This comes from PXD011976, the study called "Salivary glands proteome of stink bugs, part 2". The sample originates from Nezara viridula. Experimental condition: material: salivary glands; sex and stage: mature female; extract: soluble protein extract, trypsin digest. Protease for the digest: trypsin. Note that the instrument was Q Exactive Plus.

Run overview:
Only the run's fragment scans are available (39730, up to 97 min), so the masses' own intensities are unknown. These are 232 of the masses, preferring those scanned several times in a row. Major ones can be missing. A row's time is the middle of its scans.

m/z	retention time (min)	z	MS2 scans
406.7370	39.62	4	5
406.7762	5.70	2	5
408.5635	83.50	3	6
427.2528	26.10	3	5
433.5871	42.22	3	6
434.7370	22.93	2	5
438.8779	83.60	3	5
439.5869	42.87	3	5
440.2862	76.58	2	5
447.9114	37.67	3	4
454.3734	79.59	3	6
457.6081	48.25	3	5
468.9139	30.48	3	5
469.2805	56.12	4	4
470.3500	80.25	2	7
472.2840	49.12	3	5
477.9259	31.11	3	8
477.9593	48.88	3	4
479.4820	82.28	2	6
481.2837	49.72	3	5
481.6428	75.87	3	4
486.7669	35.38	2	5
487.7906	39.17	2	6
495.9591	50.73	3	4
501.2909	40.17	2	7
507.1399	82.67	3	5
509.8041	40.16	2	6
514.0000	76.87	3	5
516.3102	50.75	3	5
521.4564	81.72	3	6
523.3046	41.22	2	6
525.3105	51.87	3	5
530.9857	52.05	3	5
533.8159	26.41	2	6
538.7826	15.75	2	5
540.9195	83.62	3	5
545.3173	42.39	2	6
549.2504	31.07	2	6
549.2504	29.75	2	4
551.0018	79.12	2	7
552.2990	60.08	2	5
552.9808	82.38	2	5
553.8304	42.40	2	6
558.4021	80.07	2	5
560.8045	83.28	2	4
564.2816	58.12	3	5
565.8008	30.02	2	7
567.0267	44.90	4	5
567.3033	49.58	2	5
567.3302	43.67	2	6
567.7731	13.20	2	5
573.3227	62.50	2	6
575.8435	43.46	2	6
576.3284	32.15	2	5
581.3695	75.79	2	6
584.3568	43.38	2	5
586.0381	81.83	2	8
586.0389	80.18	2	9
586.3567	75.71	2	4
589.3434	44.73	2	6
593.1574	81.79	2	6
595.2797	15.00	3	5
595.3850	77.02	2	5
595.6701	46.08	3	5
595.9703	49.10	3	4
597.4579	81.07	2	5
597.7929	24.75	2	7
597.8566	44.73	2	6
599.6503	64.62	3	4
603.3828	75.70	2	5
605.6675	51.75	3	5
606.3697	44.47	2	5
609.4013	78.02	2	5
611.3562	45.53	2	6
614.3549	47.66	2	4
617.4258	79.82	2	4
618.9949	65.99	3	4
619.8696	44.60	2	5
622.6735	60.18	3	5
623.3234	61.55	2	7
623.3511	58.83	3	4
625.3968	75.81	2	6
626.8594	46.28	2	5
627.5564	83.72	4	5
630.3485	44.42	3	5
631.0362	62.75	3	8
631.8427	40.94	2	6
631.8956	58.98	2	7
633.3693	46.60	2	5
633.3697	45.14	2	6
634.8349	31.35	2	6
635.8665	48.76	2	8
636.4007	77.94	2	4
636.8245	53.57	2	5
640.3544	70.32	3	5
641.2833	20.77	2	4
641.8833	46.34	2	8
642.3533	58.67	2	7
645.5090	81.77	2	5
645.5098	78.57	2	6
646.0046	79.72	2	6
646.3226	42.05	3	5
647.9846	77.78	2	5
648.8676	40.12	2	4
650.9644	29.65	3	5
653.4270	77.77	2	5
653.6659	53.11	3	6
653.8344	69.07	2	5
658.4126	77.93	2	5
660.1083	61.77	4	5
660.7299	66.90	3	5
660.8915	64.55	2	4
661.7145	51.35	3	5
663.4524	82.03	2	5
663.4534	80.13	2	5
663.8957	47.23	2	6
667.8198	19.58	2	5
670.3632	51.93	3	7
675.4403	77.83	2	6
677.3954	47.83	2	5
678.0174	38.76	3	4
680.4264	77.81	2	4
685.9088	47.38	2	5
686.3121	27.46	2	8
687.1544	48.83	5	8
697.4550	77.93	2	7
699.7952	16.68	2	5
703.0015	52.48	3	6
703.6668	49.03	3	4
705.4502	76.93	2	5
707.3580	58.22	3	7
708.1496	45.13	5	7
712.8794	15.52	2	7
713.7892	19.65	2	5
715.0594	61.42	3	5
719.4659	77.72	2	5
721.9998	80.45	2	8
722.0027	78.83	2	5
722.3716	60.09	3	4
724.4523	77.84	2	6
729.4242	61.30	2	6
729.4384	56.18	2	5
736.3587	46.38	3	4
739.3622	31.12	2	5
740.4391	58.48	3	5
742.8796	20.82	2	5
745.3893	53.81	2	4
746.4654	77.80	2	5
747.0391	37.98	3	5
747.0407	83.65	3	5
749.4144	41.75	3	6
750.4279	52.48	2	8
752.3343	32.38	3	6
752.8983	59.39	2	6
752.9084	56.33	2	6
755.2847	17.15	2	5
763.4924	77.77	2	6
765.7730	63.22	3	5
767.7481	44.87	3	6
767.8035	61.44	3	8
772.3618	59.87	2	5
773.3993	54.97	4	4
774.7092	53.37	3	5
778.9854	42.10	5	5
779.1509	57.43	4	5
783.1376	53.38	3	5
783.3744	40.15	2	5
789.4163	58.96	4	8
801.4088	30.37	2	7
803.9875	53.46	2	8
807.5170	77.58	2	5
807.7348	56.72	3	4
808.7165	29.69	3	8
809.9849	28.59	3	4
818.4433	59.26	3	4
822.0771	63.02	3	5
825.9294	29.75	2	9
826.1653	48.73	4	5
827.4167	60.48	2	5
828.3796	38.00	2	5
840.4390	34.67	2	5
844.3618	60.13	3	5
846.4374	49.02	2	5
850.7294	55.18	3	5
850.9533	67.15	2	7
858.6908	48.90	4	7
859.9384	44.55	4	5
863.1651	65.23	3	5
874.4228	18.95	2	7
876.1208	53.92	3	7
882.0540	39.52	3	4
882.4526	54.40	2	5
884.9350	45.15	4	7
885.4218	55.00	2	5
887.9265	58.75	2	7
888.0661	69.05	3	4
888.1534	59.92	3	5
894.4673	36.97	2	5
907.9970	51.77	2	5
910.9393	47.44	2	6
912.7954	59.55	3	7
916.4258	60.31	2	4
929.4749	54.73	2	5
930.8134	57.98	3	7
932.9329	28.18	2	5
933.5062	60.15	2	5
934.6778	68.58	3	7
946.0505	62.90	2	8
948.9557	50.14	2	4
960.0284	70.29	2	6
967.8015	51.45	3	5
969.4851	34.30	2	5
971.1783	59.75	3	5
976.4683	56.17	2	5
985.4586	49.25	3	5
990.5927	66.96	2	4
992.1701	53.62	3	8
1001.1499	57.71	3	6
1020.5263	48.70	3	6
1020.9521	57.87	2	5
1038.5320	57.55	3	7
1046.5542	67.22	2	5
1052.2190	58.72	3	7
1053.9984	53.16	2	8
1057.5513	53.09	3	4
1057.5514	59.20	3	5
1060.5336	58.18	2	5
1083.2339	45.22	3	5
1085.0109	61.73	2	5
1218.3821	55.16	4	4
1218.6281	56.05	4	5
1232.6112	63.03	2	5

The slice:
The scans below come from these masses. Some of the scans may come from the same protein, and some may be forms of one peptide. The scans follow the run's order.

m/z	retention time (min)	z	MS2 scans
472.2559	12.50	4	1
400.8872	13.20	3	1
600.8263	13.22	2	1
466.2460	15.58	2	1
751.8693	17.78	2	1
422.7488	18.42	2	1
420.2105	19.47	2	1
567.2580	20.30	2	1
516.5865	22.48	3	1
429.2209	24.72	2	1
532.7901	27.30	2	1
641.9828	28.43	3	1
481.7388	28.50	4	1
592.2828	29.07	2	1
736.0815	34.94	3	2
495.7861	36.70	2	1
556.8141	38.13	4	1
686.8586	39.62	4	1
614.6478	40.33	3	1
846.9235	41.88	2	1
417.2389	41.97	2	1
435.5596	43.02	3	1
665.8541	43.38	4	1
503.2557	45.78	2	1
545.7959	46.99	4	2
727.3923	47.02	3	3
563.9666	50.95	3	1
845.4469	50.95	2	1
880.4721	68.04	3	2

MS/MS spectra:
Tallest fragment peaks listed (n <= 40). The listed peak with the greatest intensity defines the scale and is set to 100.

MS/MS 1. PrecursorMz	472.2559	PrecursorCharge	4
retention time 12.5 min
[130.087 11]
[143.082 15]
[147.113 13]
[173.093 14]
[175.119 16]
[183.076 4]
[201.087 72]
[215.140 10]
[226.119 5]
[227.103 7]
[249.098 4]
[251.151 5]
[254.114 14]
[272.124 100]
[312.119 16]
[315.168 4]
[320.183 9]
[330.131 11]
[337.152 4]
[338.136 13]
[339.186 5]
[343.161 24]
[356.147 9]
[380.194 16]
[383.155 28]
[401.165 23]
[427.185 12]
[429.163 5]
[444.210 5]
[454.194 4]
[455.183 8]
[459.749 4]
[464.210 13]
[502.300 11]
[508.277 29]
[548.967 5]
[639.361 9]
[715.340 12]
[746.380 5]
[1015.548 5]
First choice: LEHLYSKPAAHHGGQIK [very likely, 90%]
Protein: GDP-mannose 4,6-dehydratase (NEZAVI_LOCUS1886, A0A9P0GYD9)
Interpreted peaks:
508.277,y10(2+)
380.194,b3
147.113,y1
130.087,y1-NH3
502.300,y5
215.140,a2
639.361,y6
320.183,y6(2+)
1015.548,y10
339.186,y10(3+)
459.749,y9(2+)

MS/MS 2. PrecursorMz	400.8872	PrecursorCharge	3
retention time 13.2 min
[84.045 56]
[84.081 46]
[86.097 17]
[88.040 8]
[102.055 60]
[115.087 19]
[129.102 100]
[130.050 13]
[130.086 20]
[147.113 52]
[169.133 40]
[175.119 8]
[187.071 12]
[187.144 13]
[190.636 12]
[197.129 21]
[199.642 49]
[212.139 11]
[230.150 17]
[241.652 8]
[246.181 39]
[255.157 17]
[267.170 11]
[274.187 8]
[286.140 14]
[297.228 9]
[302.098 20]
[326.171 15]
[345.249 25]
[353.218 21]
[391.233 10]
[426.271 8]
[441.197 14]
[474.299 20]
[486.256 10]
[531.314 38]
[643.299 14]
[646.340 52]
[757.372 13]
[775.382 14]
First choice: TKPVEDGEVVK [near certain, 99%]
Protein: SRP54-type proteins GTP-binding domain-containing protein (NEZAVI_LOCUS11677, A0A9P0HJP5)
Interpreted peaks:
129.102,y1-H2O
102.055,Imm-E
84.045,Imm-E-H2O
646.340,y6
147.113,y1
84.081,Imm-K-NH3
246.181,y2
531.314,y5
345.249,y3
130.086,y1-NH3
302.098,internal EDG
230.150,b2
326.171,internal PVE
441.197,internal PVED
775.382,y7
286.140,internal GEV
757.372,y7-H2O
212.139,b2-H2O
486.256,y9(2+)
88.040,Imm-D
426.271,b4

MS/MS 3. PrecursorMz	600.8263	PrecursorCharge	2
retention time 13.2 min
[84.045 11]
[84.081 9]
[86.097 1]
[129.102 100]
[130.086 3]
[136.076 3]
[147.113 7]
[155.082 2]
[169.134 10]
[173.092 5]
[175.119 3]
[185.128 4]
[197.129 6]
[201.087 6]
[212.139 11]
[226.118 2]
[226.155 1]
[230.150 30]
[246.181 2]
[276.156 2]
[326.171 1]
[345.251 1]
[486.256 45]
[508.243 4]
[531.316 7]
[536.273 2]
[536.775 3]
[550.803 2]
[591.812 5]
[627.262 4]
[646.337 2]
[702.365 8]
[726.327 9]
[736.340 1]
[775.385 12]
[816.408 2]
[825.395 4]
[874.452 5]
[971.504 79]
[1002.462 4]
The same neutral mass as scan 2, in a different charge state and at about the same time. Recurring here: that scan's b2, y1, y2, y3, y5, y6, y7 and y9(2+).
First choice: TKPVEDGEVVK [near certain, 99%]
Protein: SRP54-type proteins GTP-binding domain-containing protein (NEZAVI_LOCUS11677, A0A9P0HJP5)
Interpreted peaks:
129.102,y1-H2O
971.504,y9
486.256,y9(2+)
230.150,b2
775.385,y7
212.139,b2-H2O
84.045,Imm-E-H2O
169.134,internal PV-CO
84.081,Imm-K-NH3
147.113,y1
531.316,y5
197.129,internal PV
874.452,y8
627.262,internal PVEDGE
130.086,y1-NH3
646.337,y6
246.181,y2
345.251,y3
326.171,internal PVE
226.155,internal KP

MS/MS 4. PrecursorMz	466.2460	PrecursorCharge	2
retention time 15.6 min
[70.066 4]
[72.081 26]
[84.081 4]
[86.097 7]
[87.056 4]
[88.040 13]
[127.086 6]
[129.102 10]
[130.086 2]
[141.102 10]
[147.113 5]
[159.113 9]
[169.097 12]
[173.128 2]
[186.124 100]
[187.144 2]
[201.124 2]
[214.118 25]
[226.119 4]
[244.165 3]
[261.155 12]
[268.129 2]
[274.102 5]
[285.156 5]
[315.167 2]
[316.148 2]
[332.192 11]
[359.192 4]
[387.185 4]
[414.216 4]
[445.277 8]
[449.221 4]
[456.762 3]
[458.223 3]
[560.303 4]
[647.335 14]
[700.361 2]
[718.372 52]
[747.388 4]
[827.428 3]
First choice: NVASDIANK [near certain, 99%]
Protein: SRP54-type proteins GTP-binding domain-containing protein (NEZAVI_LOCUS11677, A0A9P0HJP5)
Interpreted peaks:
186.124,a2
718.372,y7
72.081,Imm-V
214.118,b2
647.335,y6
88.040,Imm-D
261.155,y2
332.192,y3
129.102,y1-H2O
445.277,y4
86.097,Imm-L/I
274.102,internal ASD
147.113,y1
285.156,b3
387.185,internal ASDI
87.056,a1
84.081,Imm-K-NH3
560.303,y5
700.361,y7-H2O
316.148,internal SDI
130.086,y1-NH3
315.167,y3-NH3
268.129,b3-NH3

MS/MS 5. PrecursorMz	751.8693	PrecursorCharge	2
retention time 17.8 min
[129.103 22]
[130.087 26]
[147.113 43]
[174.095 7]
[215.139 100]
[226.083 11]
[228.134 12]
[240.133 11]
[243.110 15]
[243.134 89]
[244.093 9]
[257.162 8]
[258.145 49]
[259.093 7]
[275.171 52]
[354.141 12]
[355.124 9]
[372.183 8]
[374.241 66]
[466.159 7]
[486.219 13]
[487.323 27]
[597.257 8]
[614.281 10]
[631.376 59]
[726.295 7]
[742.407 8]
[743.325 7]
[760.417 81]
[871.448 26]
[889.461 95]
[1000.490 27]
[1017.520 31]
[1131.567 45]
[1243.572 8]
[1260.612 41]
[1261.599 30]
First choice: LEENQEEGSIVQK [near certain, 99%]
Protein: Uncharacterized protein (NEZAVI_LOCUS879, A0A9P0H194)
Interpreted peaks:
215.139,a2
889.461,y8
243.134,b2
760.417,y7
374.241,y3
631.376,y6
275.171,y2
258.145,y2-NH3
1131.567,y10
147.113,y1
1260.612,y11
1017.520,y9
487.323,y4
1000.490,y9-NH3
130.087,y1-NH3
871.448,y8-H2O
129.103,y1-H2O
243.110,internal NQ
486.219,b4
228.134,internal VQ
226.083,internal EN-H2O
614.281,b5
244.093,internal EN
257.162,y2-H2O
597.257,b5-NH3
1243.572,y11-NH3
742.407,y7-H2O
743.325,b6
726.295,b6-NH3
259.093,internal EE

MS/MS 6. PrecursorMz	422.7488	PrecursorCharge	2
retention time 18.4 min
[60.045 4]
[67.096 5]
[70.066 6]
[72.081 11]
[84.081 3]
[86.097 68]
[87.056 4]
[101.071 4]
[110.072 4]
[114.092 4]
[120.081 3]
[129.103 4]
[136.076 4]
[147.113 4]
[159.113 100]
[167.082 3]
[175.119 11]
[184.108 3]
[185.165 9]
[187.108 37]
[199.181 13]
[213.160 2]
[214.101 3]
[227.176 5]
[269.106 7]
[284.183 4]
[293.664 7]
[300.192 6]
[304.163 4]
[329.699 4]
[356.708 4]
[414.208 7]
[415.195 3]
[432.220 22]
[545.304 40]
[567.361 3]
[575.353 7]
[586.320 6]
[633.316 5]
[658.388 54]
First choice: SVILQER [near certain, 99%]
Protein: SRP54-type proteins GTP-binding domain-containing protein (NEZAVI_LOCUS11677, A0A9P0HJP5)
Interpreted peaks:
159.113,a2
86.097,Imm-L/I
658.388,y5
545.304,y4
187.108,b2
432.220,y3
199.181,internal IL-CO
72.081,Imm-V
175.119,y1
185.165,internal VI-CO
414.208,y3-H2O
300.192,b3
227.176,internal IL
304.163,y2
329.699,y5(2+)
60.045,a1
101.071,Imm-Q
415.195,y3-NH3
213.160,internal VI

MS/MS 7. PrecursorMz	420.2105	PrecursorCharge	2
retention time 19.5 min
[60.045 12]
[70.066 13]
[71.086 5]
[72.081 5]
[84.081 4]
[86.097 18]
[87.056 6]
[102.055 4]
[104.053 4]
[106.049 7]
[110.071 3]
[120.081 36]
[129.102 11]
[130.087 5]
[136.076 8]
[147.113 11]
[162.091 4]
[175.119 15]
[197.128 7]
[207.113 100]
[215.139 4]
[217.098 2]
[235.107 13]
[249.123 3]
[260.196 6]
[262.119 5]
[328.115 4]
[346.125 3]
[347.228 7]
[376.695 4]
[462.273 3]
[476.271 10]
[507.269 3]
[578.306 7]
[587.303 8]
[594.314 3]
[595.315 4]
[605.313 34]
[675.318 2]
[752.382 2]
First choice: SFEESLK [near certain, 99%]
Protein: SRP54-type proteins GTP-binding domain-containing protein (NEZAVI_LOCUS11677, A0A9P0HJP5)
Interpreted peaks:
207.113,a2
120.081,Imm-F
605.313,y5
86.097,Imm-L/I
235.107,b2
60.045,a1
147.113,y1
129.102,y1-H2O
476.271,y4
587.303,y5-H2O
347.228,y3
260.196,y2
130.087,y1-NH3
376.695,y6(2+)
84.081,Imm-K-NH3
328.115,internal EES-H2O
102.055,Imm-E
346.125,internal EES
217.098,b2-H2O
752.382,y6

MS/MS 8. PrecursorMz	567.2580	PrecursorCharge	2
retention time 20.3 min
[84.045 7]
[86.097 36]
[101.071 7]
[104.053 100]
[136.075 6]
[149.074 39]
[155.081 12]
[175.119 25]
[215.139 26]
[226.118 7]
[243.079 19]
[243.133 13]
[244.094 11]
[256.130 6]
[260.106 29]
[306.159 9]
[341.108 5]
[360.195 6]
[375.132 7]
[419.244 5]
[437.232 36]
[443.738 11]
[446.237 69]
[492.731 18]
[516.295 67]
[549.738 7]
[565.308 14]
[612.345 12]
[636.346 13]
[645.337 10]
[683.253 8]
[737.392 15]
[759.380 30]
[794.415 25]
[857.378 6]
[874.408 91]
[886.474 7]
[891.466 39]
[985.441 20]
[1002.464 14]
First choice: MQDNEPLMR [near certain, 99%]
Protein: SRP54-type proteins GTP-binding domain-containing protein (NEZAVI_LOCUS11677, A0A9P0HJP5)
Interpreted peaks:
104.053,Imm-M
874.408,y7
516.295,y4
86.097,Imm-L/I
759.380,y6
260.106,b2
175.119,y1
985.441,y8-NH3
243.079,b2-NH3
492.731,y8-H2O(2+)
1002.464,y8
244.094,internal QD
645.337,y5
306.159,y2
84.045,Imm-E-H2O
375.132,b3
101.071,Imm-Q
857.378,y7-NH3
419.244,y3

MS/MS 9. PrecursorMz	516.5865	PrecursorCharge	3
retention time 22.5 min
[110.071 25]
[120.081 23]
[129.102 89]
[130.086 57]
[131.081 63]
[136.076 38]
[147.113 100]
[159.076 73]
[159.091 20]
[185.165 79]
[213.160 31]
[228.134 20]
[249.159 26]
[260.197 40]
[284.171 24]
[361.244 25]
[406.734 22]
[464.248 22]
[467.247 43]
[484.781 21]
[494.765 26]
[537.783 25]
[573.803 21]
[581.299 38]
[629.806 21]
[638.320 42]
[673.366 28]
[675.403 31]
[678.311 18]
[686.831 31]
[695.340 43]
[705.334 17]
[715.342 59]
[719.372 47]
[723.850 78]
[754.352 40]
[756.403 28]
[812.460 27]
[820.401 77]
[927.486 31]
First choice: TGNNSFDHNSLTLK [near certain, 99%]
Protein: SRP54-type proteins GTP-binding domain-containing protein (NEZAVI_LOCUS11677, A0A9P0HJP5)
Interpreted peaks:
147.113,y1
129.102,y1-H2O
723.850,y13(2+)
159.076,b2
131.081,a2
715.342,y13-NH3(2+)
130.086,y1-NH3
695.340,y12(2+)
638.320,y11(2+)
260.197,y2
581.299,y10(2+)
675.403,y6
686.831,y12-NH3(2+)
927.486,y8
812.460,y7
110.071,Imm-H
361.244,y3
537.783,y9(2+)
120.081,Imm-F
464.248,y8(2+)
406.734,y7(2+)
629.806,y11-NH3(2+)

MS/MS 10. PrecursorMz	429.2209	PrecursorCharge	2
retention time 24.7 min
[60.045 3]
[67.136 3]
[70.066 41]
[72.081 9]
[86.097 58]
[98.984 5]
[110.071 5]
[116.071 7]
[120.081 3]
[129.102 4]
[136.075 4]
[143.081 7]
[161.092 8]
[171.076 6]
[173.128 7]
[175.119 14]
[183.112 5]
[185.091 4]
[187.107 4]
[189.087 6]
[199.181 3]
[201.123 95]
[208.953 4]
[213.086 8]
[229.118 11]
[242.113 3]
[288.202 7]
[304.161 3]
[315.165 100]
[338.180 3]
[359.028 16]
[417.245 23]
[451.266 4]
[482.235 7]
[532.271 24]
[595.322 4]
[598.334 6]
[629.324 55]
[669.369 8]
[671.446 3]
First choice: DLPDLER [near certain, 99%]
Protein: SRP54-type proteins GTP-binding domain-containing protein (NEZAVI_LOCUS11677, A0A9P0HJP5)
Interpreted peaks:
315.165,y5(2+)
201.123,a2
86.097,Imm-L/I
629.324,y5
70.066,Imm-P
532.271,y4
417.245,y3
175.119,y1
229.118,b2
213.086,internal PD
185.091,internal PD-CO
304.161,y2

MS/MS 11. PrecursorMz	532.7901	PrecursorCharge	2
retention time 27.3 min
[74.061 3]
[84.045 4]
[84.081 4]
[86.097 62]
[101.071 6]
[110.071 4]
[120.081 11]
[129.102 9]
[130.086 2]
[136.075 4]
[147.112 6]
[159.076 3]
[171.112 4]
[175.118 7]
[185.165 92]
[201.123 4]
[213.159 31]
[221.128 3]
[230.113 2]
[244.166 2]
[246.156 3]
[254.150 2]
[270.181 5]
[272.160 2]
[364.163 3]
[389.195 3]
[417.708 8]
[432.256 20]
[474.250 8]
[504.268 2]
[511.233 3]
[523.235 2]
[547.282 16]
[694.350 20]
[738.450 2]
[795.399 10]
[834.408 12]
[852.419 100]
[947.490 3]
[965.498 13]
First choice: VLGTFDSVAR [near certain, 99%]
Protein: SRP54-type proteins GTP-binding domain-containing protein (NEZAVI_LOCUS11677, A0A9P0HJP5)
Interpreted peaks:
852.419,y8
185.165,a2
86.097,Imm-L/I
213.159,b2
694.350,y6
432.256,y4
547.282,y5
965.498,y9
834.408,y8-H2O
120.081,Imm-F
795.399,y7
417.708,y8-H2O(2+)
474.250,y9-H2O(2+)
175.118,y1
270.181,b3
171.112,internal LG
389.195,y7-H2O(2+)
159.076,internal GT
947.490,y9-H2O
74.061,Imm-T
246.156,y2
272.160,internal LGT
254.150,internal LGT-H2O

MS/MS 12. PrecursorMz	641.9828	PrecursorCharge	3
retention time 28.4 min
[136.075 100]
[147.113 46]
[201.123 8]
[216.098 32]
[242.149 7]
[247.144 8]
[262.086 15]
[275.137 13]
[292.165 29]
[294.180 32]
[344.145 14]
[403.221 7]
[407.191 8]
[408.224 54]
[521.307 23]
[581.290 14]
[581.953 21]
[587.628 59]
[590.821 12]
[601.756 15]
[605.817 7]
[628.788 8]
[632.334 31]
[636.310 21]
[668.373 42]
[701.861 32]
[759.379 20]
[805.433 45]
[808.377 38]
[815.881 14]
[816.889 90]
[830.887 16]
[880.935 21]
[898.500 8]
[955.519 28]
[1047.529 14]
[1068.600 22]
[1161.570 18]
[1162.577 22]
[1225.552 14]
First choice: YKDDLQNNQHFINFK [near certain, 99%]
Protein: SRP54-type proteins GTP-binding domain-containing protein (NEZAVI_LOCUS11677, A0A9P0HJP5)
Interpreted peaks:
136.075,Imm-Y
816.889,y13(2+)
587.628,y14(3+)
408.224,y3
147.113,y1
805.433,y6
668.373,y5
808.377,y13-NH3(2+)
701.861,y11(2+)
294.180,y2
292.165,b2
521.307,y4
1162.577,y9 iso1
636.310,precursor-NH3(3+)
880.935,y14(2+)
759.379,y12(2+)
1161.570,y9
815.881,b13(2+)
581.290,y9(2+)
344.145,internal DDL
1047.529,y8
275.137,b2-NH3
407.191,b3
628.788,b10(2+)
403.221,y6(2+)
242.149,internal LQ

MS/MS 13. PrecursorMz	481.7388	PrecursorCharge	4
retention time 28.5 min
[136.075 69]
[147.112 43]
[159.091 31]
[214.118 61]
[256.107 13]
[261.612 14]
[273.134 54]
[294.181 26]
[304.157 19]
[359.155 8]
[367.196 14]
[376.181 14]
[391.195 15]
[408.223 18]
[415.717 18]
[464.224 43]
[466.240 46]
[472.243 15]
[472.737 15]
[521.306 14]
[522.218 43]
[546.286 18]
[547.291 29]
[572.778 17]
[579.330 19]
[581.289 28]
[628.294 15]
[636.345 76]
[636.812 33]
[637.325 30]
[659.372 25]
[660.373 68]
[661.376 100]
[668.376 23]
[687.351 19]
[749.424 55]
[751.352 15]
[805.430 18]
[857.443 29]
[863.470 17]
Same neutral mass as scan 12, at another charge and at about the same time. Shared peaks include scan 12's y1, y2, y3, y4, y5, y6 and y9(2+).
First choice: YKDDLQNNQHFINFK [near certain, 99%]
Protein: SRP54-type proteins GTP-binding domain-containing protein (NEZAVI_LOCUS11677, A0A9P0HJP5)
Interpreted peaks:
136.075,Imm-Y
147.112,y1
522.218,b4
636.812,y10-NH3(2+)
581.289,y9(2+)
294.181,y2
668.376,y5
408.223,y3
805.430,y6
572.778,y9-NH3(2+)
391.195,y3-NH3
261.612,b4(2+)
521.306,y4
359.155,internal KDD

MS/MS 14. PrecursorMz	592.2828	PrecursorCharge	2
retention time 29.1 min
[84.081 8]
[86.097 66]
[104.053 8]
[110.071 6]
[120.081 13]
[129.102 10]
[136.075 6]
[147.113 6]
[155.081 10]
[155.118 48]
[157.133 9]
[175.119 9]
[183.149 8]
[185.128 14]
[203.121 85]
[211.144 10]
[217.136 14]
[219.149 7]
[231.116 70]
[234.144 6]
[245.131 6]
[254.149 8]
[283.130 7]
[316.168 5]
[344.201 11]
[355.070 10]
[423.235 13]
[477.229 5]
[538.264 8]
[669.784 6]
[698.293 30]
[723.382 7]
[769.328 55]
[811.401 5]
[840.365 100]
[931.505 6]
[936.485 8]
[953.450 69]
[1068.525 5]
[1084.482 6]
First choice: VMIAAC[Carbamidomethyl]DTFR [near certain, 99%]
Protein: SRP54-type proteins GTP-binding domain-containing protein (NEZAVI_LOCUS11677, A0A9P0HJP5)
Interpreted peaks:
840.365,y7
203.121,a2
231.116,b2
953.450,y8
86.097,Imm-L/I
769.328,y6
698.293,y5
217.136,internal MI-CO
185.128,internal IA
423.235,y3
120.081,Imm-F
344.201,b3
175.119,y1
157.133,internal IA-CO
538.264,y4
104.053,Imm-M
1084.482,y9
245.131,internal MI
477.229,y8(2+)
316.168,internal MIA

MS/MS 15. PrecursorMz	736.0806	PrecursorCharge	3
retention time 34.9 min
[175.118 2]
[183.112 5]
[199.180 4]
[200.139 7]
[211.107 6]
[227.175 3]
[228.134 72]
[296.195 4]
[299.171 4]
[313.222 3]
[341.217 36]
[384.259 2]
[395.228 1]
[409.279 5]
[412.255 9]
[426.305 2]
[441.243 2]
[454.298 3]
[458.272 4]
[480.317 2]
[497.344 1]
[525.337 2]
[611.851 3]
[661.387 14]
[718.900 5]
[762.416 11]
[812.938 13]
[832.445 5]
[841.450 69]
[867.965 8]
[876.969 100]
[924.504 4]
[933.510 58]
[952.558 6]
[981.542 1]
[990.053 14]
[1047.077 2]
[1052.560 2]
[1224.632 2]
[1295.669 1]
First choice: no peptide assigned

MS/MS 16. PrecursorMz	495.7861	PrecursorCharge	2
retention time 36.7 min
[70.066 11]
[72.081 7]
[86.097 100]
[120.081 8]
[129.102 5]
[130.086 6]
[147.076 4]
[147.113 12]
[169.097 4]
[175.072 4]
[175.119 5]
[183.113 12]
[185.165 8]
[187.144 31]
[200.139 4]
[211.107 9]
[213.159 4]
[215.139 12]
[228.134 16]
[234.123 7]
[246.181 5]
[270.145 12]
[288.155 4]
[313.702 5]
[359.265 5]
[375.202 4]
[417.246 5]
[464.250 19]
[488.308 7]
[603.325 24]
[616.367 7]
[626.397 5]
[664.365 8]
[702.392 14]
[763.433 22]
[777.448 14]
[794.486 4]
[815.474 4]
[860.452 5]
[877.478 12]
First choice: LNFQELVK [near certain, 99%]
Protein: GDP-mannose 4,6-dehydratase (NEZAVI_LOCUS1886, A0A9P0GYD9)
Interpreted peaks:
86.097,Imm-L/I
763.433,y6
228.134,b2
877.478,y7
147.113,y1
211.107,b2-NH3
120.081,Imm-F
185.165,internal LV-CO
72.081,Imm-V
488.308,y4
616.367,y5
130.086,y1-NH3
860.452,y7-NH3
246.181,y2
129.102,y1-H2O
359.265,y3
200.139,a2
375.202,b3
213.159,internal LV

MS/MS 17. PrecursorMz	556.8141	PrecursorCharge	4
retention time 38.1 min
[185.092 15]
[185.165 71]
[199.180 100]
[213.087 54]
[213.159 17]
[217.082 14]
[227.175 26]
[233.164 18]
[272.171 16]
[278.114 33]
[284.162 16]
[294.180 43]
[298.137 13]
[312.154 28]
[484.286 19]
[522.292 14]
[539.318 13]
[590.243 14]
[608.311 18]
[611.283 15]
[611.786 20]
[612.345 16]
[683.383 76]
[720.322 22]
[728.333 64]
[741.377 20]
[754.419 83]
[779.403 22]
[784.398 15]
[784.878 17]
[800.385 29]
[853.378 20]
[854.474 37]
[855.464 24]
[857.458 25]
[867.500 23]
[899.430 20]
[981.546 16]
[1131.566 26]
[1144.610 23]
First choice: IISEVKPAEIYNLAAQTHVK [very likely, 90%]
Protein: GDP-mannose 4,6-dehydratase (NEZAVI_LOCUS1886, A0A9P0GYD9)
Interpreted peaks:
199.180,a2
754.419,y7
683.383,y6
227.175,b2
1144.610,y10
867.500,y8
484.286,y4
981.546,y9
612.345,y5
298.137,internal PAE

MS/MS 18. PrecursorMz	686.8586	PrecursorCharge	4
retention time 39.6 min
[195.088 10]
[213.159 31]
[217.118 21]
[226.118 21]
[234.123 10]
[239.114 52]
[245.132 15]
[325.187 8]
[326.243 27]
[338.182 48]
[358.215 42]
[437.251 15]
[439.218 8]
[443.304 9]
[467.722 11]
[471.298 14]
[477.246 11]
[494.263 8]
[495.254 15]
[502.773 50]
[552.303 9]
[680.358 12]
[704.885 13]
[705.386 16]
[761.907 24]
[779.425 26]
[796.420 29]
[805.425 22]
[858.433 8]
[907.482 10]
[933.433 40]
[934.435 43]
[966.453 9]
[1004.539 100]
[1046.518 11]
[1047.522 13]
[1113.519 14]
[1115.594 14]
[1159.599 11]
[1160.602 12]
First choice: THVVSLNNLHPPVNSMPQVQLYEK [near certain, 99%]
Protein: SRP54-type proteins GTP-binding domain-containing protein (NEZAVI_LOCUS11677, A0A9P0HJP5)
Interpreted peaks:
1004.539,y8
239.114,b2
502.773,y8(2+)
338.182,b3
796.420,b15-H2O(2+)
779.425,y6
761.907,b14(2+)
805.425,b15(2+)
226.118,internal PQ
705.386,b13(2+) iso1
437.251,b4
495.254,internal PPVNS
1115.594,b10
704.885,b13(2+)
680.358,y5
907.482,y7
552.303,y4
439.218,y3
325.187,internal PQV
494.263,y8-NH3(2+)

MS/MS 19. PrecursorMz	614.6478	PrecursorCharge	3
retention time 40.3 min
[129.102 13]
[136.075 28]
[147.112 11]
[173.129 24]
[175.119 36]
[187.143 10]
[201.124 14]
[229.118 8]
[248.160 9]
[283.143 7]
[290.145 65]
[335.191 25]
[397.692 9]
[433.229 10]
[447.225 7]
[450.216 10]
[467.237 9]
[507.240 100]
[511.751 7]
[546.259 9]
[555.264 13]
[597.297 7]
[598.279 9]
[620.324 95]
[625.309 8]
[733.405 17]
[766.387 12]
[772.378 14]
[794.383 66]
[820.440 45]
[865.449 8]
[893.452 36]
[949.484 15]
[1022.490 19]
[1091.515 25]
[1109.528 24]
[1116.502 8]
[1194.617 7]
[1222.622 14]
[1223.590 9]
First choice: YFRPTEVESLLGDSTK [near certain, 99%]
Protein: GDP-mannose 4,6-dehydratase (NEZAVI_LOCUS1886, A0A9P0GYD9)
Interpreted peaks:
507.240,y5
620.324,y6
794.383,b6
820.440,y8
893.452,b7
136.075,Imm-Y
1091.515,b9-H2O
335.191,y3
173.129,internal SL-CO
1109.528,b9
1022.490,b8
733.405,y7
949.484,y9
1222.622,b10
201.124,internal SL
555.264,b9(2+)
129.102,y1-H2O
766.387,y14(2+)
147.112,y1
450.216,y4
546.259,b9-H2O(2+)
397.692,b6(2+)
248.160,y2
467.237,b3
229.118,internal EV
865.449,a7
1194.617,a10
283.143,a2
447.225,b7(2+)
511.751,b8(2+)

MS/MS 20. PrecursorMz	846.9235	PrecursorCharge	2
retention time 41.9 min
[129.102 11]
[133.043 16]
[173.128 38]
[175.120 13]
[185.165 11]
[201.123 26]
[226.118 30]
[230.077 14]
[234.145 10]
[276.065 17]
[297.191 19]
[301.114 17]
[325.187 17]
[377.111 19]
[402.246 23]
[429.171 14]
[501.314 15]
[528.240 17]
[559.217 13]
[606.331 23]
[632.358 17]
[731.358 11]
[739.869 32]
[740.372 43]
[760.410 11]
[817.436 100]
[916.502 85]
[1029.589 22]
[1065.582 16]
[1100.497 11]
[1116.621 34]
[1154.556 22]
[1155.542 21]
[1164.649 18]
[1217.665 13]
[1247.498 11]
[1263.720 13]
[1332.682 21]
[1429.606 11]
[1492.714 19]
First choice: TVC[Carbamidomethyl]DTSIVGQMVGGIR [near certain, 99%]
Protein: SRP54-type proteins GTP-binding domain-containing protein (NEZAVI_LOCUS11677, A0A9P0HJP5)
Interpreted peaks:
817.436,y8
916.502,y9
173.128,a2
1116.621,y11
201.123,b2
402.246,y4
1029.589,y10
1332.682,y13
1492.714,y14
377.111,internal C[Carbamidomethyl]DT
632.358,y6
276.065,internal C[Carbamidomethyl]D
133.043,Imm-C(cam)
501.314,y5
1217.665,y12
175.120,y1
559.217,b5-H2O
760.410,y7

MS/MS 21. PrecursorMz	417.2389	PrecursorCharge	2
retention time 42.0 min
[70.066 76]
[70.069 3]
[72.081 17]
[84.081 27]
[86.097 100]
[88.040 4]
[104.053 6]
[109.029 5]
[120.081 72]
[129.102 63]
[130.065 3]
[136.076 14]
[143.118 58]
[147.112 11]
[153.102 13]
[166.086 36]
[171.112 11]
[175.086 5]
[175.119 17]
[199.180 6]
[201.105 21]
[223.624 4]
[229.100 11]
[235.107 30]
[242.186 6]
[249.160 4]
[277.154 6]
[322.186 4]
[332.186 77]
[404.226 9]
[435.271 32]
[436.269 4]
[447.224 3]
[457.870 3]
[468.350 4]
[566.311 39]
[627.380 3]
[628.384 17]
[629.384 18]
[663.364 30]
First choice: GLPMLFR [near certain, 98%]
Protein: Tyrosinase copper-binding domain-containing protein (NEZAVI_LOCUS11114, A0A9P0MT16)
Interpreted peaks:
86.097,Imm-L/I
332.186,y5(2+)
70.066,Imm-P
120.081,Imm-F
143.118,a2
566.311,y4
435.271,y3
663.364,y5
201.105,internal PM-CO
175.119,y1
153.102,b2-H2O
171.112,b2
229.100,internal PM
104.053,Imm-M
322.186,y2

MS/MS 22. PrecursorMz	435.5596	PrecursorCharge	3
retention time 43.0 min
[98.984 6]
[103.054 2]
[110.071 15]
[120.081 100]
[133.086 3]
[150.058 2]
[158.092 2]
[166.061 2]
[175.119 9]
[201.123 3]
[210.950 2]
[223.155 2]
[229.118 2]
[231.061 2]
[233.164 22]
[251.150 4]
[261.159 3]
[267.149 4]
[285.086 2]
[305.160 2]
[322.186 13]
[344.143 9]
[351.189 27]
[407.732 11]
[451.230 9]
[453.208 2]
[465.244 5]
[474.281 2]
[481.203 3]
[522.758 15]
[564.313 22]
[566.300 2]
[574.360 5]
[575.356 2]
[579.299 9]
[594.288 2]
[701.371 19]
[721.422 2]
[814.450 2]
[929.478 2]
First choice: FLDDIHLEFR [near certain, 99%]
Protein: SRP54-type proteins GTP-binding domain-containing protein (NEZAVI_LOCUS11677, A0A9P0HJP5)
Interpreted peaks:
120.081,Imm-F
351.189,y5(2+)
564.313,y4
233.164,a2
701.371,y5
522.758,y8(2+)
110.071,Imm-H
322.186,y2
407.732,y6(2+)
175.119,y1
344.143,internal LDD
451.230,y3
579.299,y9(2+)
465.244,y7(2+)
251.150,internal IH
261.159,b2
201.123,internal LD-CO
481.203,internal DDIH
229.118,internal LD
305.160,y2-NH3
231.061,internal DD
814.450,y6
223.155,internal IH-CO
929.478,y7
158.092,y1-NH3

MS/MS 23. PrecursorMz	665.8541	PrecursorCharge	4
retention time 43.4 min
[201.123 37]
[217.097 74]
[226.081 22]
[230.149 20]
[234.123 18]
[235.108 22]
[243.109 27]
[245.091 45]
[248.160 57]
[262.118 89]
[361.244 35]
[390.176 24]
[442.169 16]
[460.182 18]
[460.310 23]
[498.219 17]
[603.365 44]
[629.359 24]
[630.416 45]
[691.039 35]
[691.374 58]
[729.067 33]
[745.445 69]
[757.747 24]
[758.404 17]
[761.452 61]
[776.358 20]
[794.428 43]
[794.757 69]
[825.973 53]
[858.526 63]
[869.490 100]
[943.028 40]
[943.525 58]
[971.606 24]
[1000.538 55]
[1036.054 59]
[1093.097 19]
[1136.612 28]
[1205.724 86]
First choice: FNQSLADFSESTKPHLIDGIVLTK [near certain, 99%]
Protein: SRP54-type proteins GTP-binding domain-containing protein (NEZAVI_LOCUS11677, A0A9P0HJP5)
Interpreted peaks:
869.490,y16(2+)
262.118,b2
1205.724,y11
217.097,internal FS-H2O
745.445,y7
858.526,y8
761.452,y14(2+)
1036.054,y19(2+)
943.525,y17(2+) iso1
691.374,y19(3+) iso1
248.160,y2
1000.538,y18(2+)
825.973,y15(2+)
630.416,y6
245.091,b2-NH3
603.365,y11(2+)
943.028,y17(2+)
201.123,internal SL
361.244,y3
691.039,y19(3+)
243.109,internal NQ
971.606,y9
757.747,y21(3+)
390.176,b3
460.310,y4
235.108,internal FS
230.149,y2-H2O
776.358,b7
234.123,a2
460.182,b4-NH3

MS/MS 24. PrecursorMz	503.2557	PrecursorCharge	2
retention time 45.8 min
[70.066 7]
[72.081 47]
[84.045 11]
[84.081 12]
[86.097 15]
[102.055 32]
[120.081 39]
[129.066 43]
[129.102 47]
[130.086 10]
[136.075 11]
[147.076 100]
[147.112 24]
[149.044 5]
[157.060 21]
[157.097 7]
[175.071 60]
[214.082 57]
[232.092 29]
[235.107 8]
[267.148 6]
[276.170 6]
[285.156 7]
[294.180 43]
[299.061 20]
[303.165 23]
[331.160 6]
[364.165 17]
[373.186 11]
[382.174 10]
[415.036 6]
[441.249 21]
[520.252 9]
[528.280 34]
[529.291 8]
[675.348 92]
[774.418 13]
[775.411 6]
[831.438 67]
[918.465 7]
First choice: SSGVFSFFK [near certain, 99%]
Protein: SRP54-type proteins GTP-binding domain-containing protein (NEZAVI_LOCUS11677, A0A9P0HJP5)
Interpreted peaks:
147.076,a2
675.348,y5
831.438,y7
175.071,b2
214.082,b3-H2O
129.102,y1-H2O
72.081,Imm-V
294.180,y2
120.081,Imm-F
528.280,y4
232.092,b3
147.112,y1
303.165,a4
441.249,y3
157.060,b2-H2O
364.165,internal FSF-H2O
774.418,y6
84.081,Imm-K-NH3
130.086,y1-NH3
382.174,internal FSF
235.107,internal FS
157.097,internal GV
918.465,y8
331.160,b4
276.170,y2-H2O

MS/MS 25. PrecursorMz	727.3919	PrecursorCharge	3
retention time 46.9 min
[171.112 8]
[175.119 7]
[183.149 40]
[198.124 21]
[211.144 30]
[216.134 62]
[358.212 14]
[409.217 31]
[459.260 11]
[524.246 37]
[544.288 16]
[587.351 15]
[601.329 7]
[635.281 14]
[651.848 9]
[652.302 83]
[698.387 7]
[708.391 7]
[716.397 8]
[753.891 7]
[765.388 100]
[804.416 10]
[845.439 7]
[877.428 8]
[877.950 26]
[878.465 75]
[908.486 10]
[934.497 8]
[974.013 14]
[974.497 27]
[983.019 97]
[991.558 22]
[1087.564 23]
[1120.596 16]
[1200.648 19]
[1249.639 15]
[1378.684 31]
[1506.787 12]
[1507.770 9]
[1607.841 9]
First choice: SKPIFTKEEELLLQDFSR [near certain, 99%]
Protein: Translocon-associated protein subunit gamma (NEZAVI_LOCUS4522, A0A9P0EBY7)
Interpreted peaks:
765.388,y6
983.019,y16(2+)
652.302,y5
878.465,y7
216.134,b2
183.149,internal PI-CO
524.246,y4
409.217,y3
1378.684,y11
211.144,internal PI
974.497,y16-NH3(2+)
877.950,y14(2+)
991.558,y8
198.124,b2-H2O
1120.596,y9
1249.639,y10
587.351,internal PIFTK
358.212,internal PIF
635.281,y5-NH3
974.013,y16-H2O(2+)
1506.787,y12
459.260,internal PIFT
804.416,y13(2+)
651.848,b11(2+)
934.497,y15(2+)
716.397,internal PIFTKE
175.119,y1
753.891,y12(2+)
708.391,b12(2+)

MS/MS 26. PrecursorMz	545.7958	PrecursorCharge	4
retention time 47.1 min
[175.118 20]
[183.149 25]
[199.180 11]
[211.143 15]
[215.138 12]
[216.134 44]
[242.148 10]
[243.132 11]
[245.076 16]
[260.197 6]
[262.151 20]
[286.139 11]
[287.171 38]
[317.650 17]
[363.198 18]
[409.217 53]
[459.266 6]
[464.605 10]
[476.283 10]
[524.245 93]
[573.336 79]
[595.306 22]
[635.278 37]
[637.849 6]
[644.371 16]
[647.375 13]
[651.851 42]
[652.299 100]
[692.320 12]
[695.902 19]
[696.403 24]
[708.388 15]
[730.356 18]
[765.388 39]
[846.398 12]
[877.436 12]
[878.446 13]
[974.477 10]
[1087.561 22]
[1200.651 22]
The same neutral mass as scan 25, at another charge and at about the same time. Shared peaks include that scan's b2, b11(2+), b12(2+), y1, y3, y4, y5 and y6.
First choice: SKPIFTKEEELLLQDFSR [near certain, 99%]
Protein: Translocon-associated protein subunit gamma (NEZAVI_LOCUS4522, A0A9P0EBY7)
Interpreted peaks:
652.299,y5
524.245,y4
573.336,b5
409.217,y3
216.134,b2
651.851,b11(2+)
765.388,y6
287.171,b5(2+)
635.278,y5-NH3
183.149,internal PI-CO
595.306,b10(2+)
262.151,y2
175.118,y1
317.650,y5-H2O(2+)
211.143,internal PI
708.388,b12(2+)
215.138,internal EL-CO
243.132,internal EL
242.148,internal LQ

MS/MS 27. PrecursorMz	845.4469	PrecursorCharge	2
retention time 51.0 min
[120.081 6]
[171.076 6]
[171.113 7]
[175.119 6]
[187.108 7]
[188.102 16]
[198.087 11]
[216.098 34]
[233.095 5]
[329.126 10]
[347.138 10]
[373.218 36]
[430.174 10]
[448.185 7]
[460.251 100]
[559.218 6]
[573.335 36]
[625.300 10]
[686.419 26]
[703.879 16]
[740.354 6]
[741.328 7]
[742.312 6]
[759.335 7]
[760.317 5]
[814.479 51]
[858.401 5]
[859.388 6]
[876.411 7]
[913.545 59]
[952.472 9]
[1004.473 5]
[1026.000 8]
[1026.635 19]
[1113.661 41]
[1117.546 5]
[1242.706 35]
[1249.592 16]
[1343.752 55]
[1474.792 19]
First choice: NTMTESLVQILSPTR [near certain, 99%]
Protein: SRP54-type proteins GTP-binding domain-containing protein (NEZAVI_LOCUS11677, A0A9P0HJP5)
Interpreted peaks:
460.251,y4
913.545,y8
1343.752,y12
814.479,y7
1113.661,y10
573.335,y5
373.218,y3
1242.706,y11
216.098,b2
686.419,y6
1026.635,y9
1474.792,y13
188.102,a2
198.087,b2-H2O
430.174,b4-H2O
329.126,b3-H2O
347.138,b3
448.185,b4
876.411,b8
759.335,b7-H2O
859.388,b8-NH3
175.119,y1
559.218,b5-H2O
1004.473,b9
233.095,internal TM
760.317,b7-NH3
858.401,b8-H2O
1117.546,b10

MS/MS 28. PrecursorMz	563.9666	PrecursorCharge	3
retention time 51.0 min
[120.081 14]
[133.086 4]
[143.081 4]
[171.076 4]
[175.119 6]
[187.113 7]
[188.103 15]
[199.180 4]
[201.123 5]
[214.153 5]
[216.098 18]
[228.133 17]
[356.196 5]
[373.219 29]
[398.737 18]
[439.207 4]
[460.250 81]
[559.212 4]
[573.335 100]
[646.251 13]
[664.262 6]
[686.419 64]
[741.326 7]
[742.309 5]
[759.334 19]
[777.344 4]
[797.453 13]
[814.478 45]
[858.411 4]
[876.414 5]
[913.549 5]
Same neutral mass as scan 27, in a different charge state and at about the same time. Shared peaks include that scan's b8, y1, y3, y4, y5, y6, y7 and y8.
First choice: NTMTESLVQILSPTR [near certain, 99%]
Protein: SRP54-type proteins GTP-binding domain-containing protein (NEZAVI_LOCUS11677, A0A9P0HJP5)
Interpreted peaks:
573.335,y5
460.250,y4
686.419,y6
814.478,y7
373.219,y3
759.334,b7-H2O
398.737,y7-H2O(2+)
216.098,b2
228.133,internal VQ
188.103,a2
797.453,y7-NH3
646.251,b6-H2O
187.113,y3(2+)
175.119,y1
664.262,b6
356.196,y3-NH3
876.414,b8
913.549,y8
201.123,internal SL
777.344,b7
559.212,b5-H2O

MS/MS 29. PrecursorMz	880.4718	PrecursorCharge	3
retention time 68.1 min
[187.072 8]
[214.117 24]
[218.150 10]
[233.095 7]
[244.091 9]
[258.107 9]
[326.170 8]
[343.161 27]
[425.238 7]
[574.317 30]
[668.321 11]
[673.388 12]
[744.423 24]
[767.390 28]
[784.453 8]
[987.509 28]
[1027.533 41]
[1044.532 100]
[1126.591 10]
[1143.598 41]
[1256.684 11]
First choice: VNEPDLVLFVGEALVGNEAVDQLAK [near certain, 99%]
Protein: SRP54-type proteins GTP-binding domain-containing protein (NEZAVI_LOCUS11677, A0A9P0HJP5)
Interpreted peaks:
1044.532,y10
1143.598,y11
1027.533,b9
574.317,y5
987.509,y9
767.390,b7
343.161,b3
214.117,b2
744.423,y7
673.388,y6
668.321,b6
1256.684,y12
218.150,y2
258.107,internal GEA
244.091,internal NE
326.170,internal PDL
187.072,internal GE
425.238,internal PDLV

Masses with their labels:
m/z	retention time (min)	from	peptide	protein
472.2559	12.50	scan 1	LEHLYSKPAAHHGGQIK	GDP-mannose 4,6-dehydratase (A0A9P0GYD9)
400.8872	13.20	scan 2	TKPVEDGEVVK	SRP54-type proteins GTP-binding domain-containing protein (A0A9P0HJP5)
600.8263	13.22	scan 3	TKPVEDGEVVK	SRP54-type proteins GTP-binding domain-containing protein (A0A9P0HJP5)
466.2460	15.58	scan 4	NVASDIANK	SRP54-type proteins GTP-binding domain-containing protein (A0A9P0HJP5)
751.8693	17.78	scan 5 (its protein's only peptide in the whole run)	LEENQEEGSIVQK	Uncharacterized protein (A0A9P0H194) (rests on one peptide)
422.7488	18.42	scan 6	SVILQER	SRP54-type proteins GTP-binding domain-containing protein (A0A9P0HJP5)
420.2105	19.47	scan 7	SFEESLK	SRP54-type proteins GTP-binding domain-containing protein (A0A9P0HJP5)
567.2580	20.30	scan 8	MQDNEPLMR	SRP54-type proteins GTP-binding domain-containing protein (A0A9P0HJP5)
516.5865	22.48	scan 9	TGNNSFDHNSLTLK	SRP54-type proteins GTP-binding domain-containing protein (A0A9P0HJP5)
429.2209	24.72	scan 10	DLPDLER	SRP54-type proteins GTP-binding domain-containing protein (A0A9P0HJP5)
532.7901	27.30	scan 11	VLGTFDSVAR	SRP54-type proteins GTP-binding domain-containing protein (A0A9P0HJP5)
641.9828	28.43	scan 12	YKDDLQNNQHFINFK	SRP54-type proteins GTP-binding domain-containing protein (A0A9P0HJP5)
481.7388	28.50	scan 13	YKDDLQNNQHFINFK	SRP54-type proteins GTP-binding domain-containing protein (A0A9P0HJP5)
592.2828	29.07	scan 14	VMIAAC[Carbamidomethyl]DTFR	SRP54-type proteins GTP-binding domain-containing protein (A0A9P0HJP5)
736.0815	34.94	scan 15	unknown	-
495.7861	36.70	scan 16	LNFQELVK	GDP-mannose 4,6-dehydratase (A0A9P0GYD9)
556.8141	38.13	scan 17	IISEVKPAEIYNLAAQTHVK	GDP-mannose 4,6-dehydratase (A0A9P0GYD9)
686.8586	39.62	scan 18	THVVSLNNLHPPVNSMPQVQLYEK	SRP54-type proteins GTP-binding domain-containing protein (A0A9P0HJP5)
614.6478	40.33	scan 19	YFRPTEVESLLGDSTK	GDP-mannose 4,6-dehydratase (A0A9P0GYD9)
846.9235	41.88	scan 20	TVC[Carbamidomethyl]DTSIVGQMVGGIR	SRP54-type proteins GTP-binding domain-containing protein (A0A9P0HJP5)
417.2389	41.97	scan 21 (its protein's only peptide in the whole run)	GLPMLFR	Tyrosinase copper-binding domain-containing protein (A0A9P0MT16) (rests on one peptide)
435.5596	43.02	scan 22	FLDDIHLEFR	SRP54-type proteins GTP-binding domain-containing protein (A0A9P0HJP5)
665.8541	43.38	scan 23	FNQSLADFSESTKPHLIDGIVLTK	SRP54-type proteins GTP-binding domain-containing protein (A0A9P0HJP5)
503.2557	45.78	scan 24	SSGVFSFFK	SRP54-type proteins GTP-binding domain-containing protein (A0A9P0HJP5)
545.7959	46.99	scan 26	SKPIFTKEEELLLQDFSR	Translocon-associated protein subunit gamma (A0A9P0EBY7)
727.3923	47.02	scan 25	SKPIFTKEEELLLQDFSR	Translocon-associated protein subunit gamma (A0A9P0EBY7)
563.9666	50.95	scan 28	NTMTESLVQILSPTR	SRP54-type proteins GTP-binding domain-containing protein (A0A9P0HJP5)
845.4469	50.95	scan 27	NTMTESLVQILSPTR	SRP54-type proteins GTP-binding domain-containing protein (A0A9P0HJP5)
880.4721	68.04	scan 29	VNEPDLVLFVGEALVGNEAVDQLAK	SRP54-type proteins GTP-binding domain-containing protein (A0A9P0HJP5)

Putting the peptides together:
- Scans 1, 16, 17 and 19: 4 peptides of GDP-mannose 4,6-dehydratase (NEZAVI_LOCUS1886, A0A9P0GYD9). These scans cover residues 52-68, 83-102, 310-325 and 336-343 of its 359 residues.
- Scans 2, 3, 4, 6, 7, 8, 9, 10, 11, 12, 13, 14, 18, 20, 22, 23, 24, 27, 28 and 29: 17 peptides of SRP54-type proteins GTP-binding domain-containing protein (NEZAVI_LOCUS11677, A0A9P0HJP5). These scans cover residues 35-55, 82-91, 94-108, 136-142, 236-269, 299-307, 335-343, 356-365, 369-383, 431-440, 449-472, 505-513 and 521-569 of its 617 residues.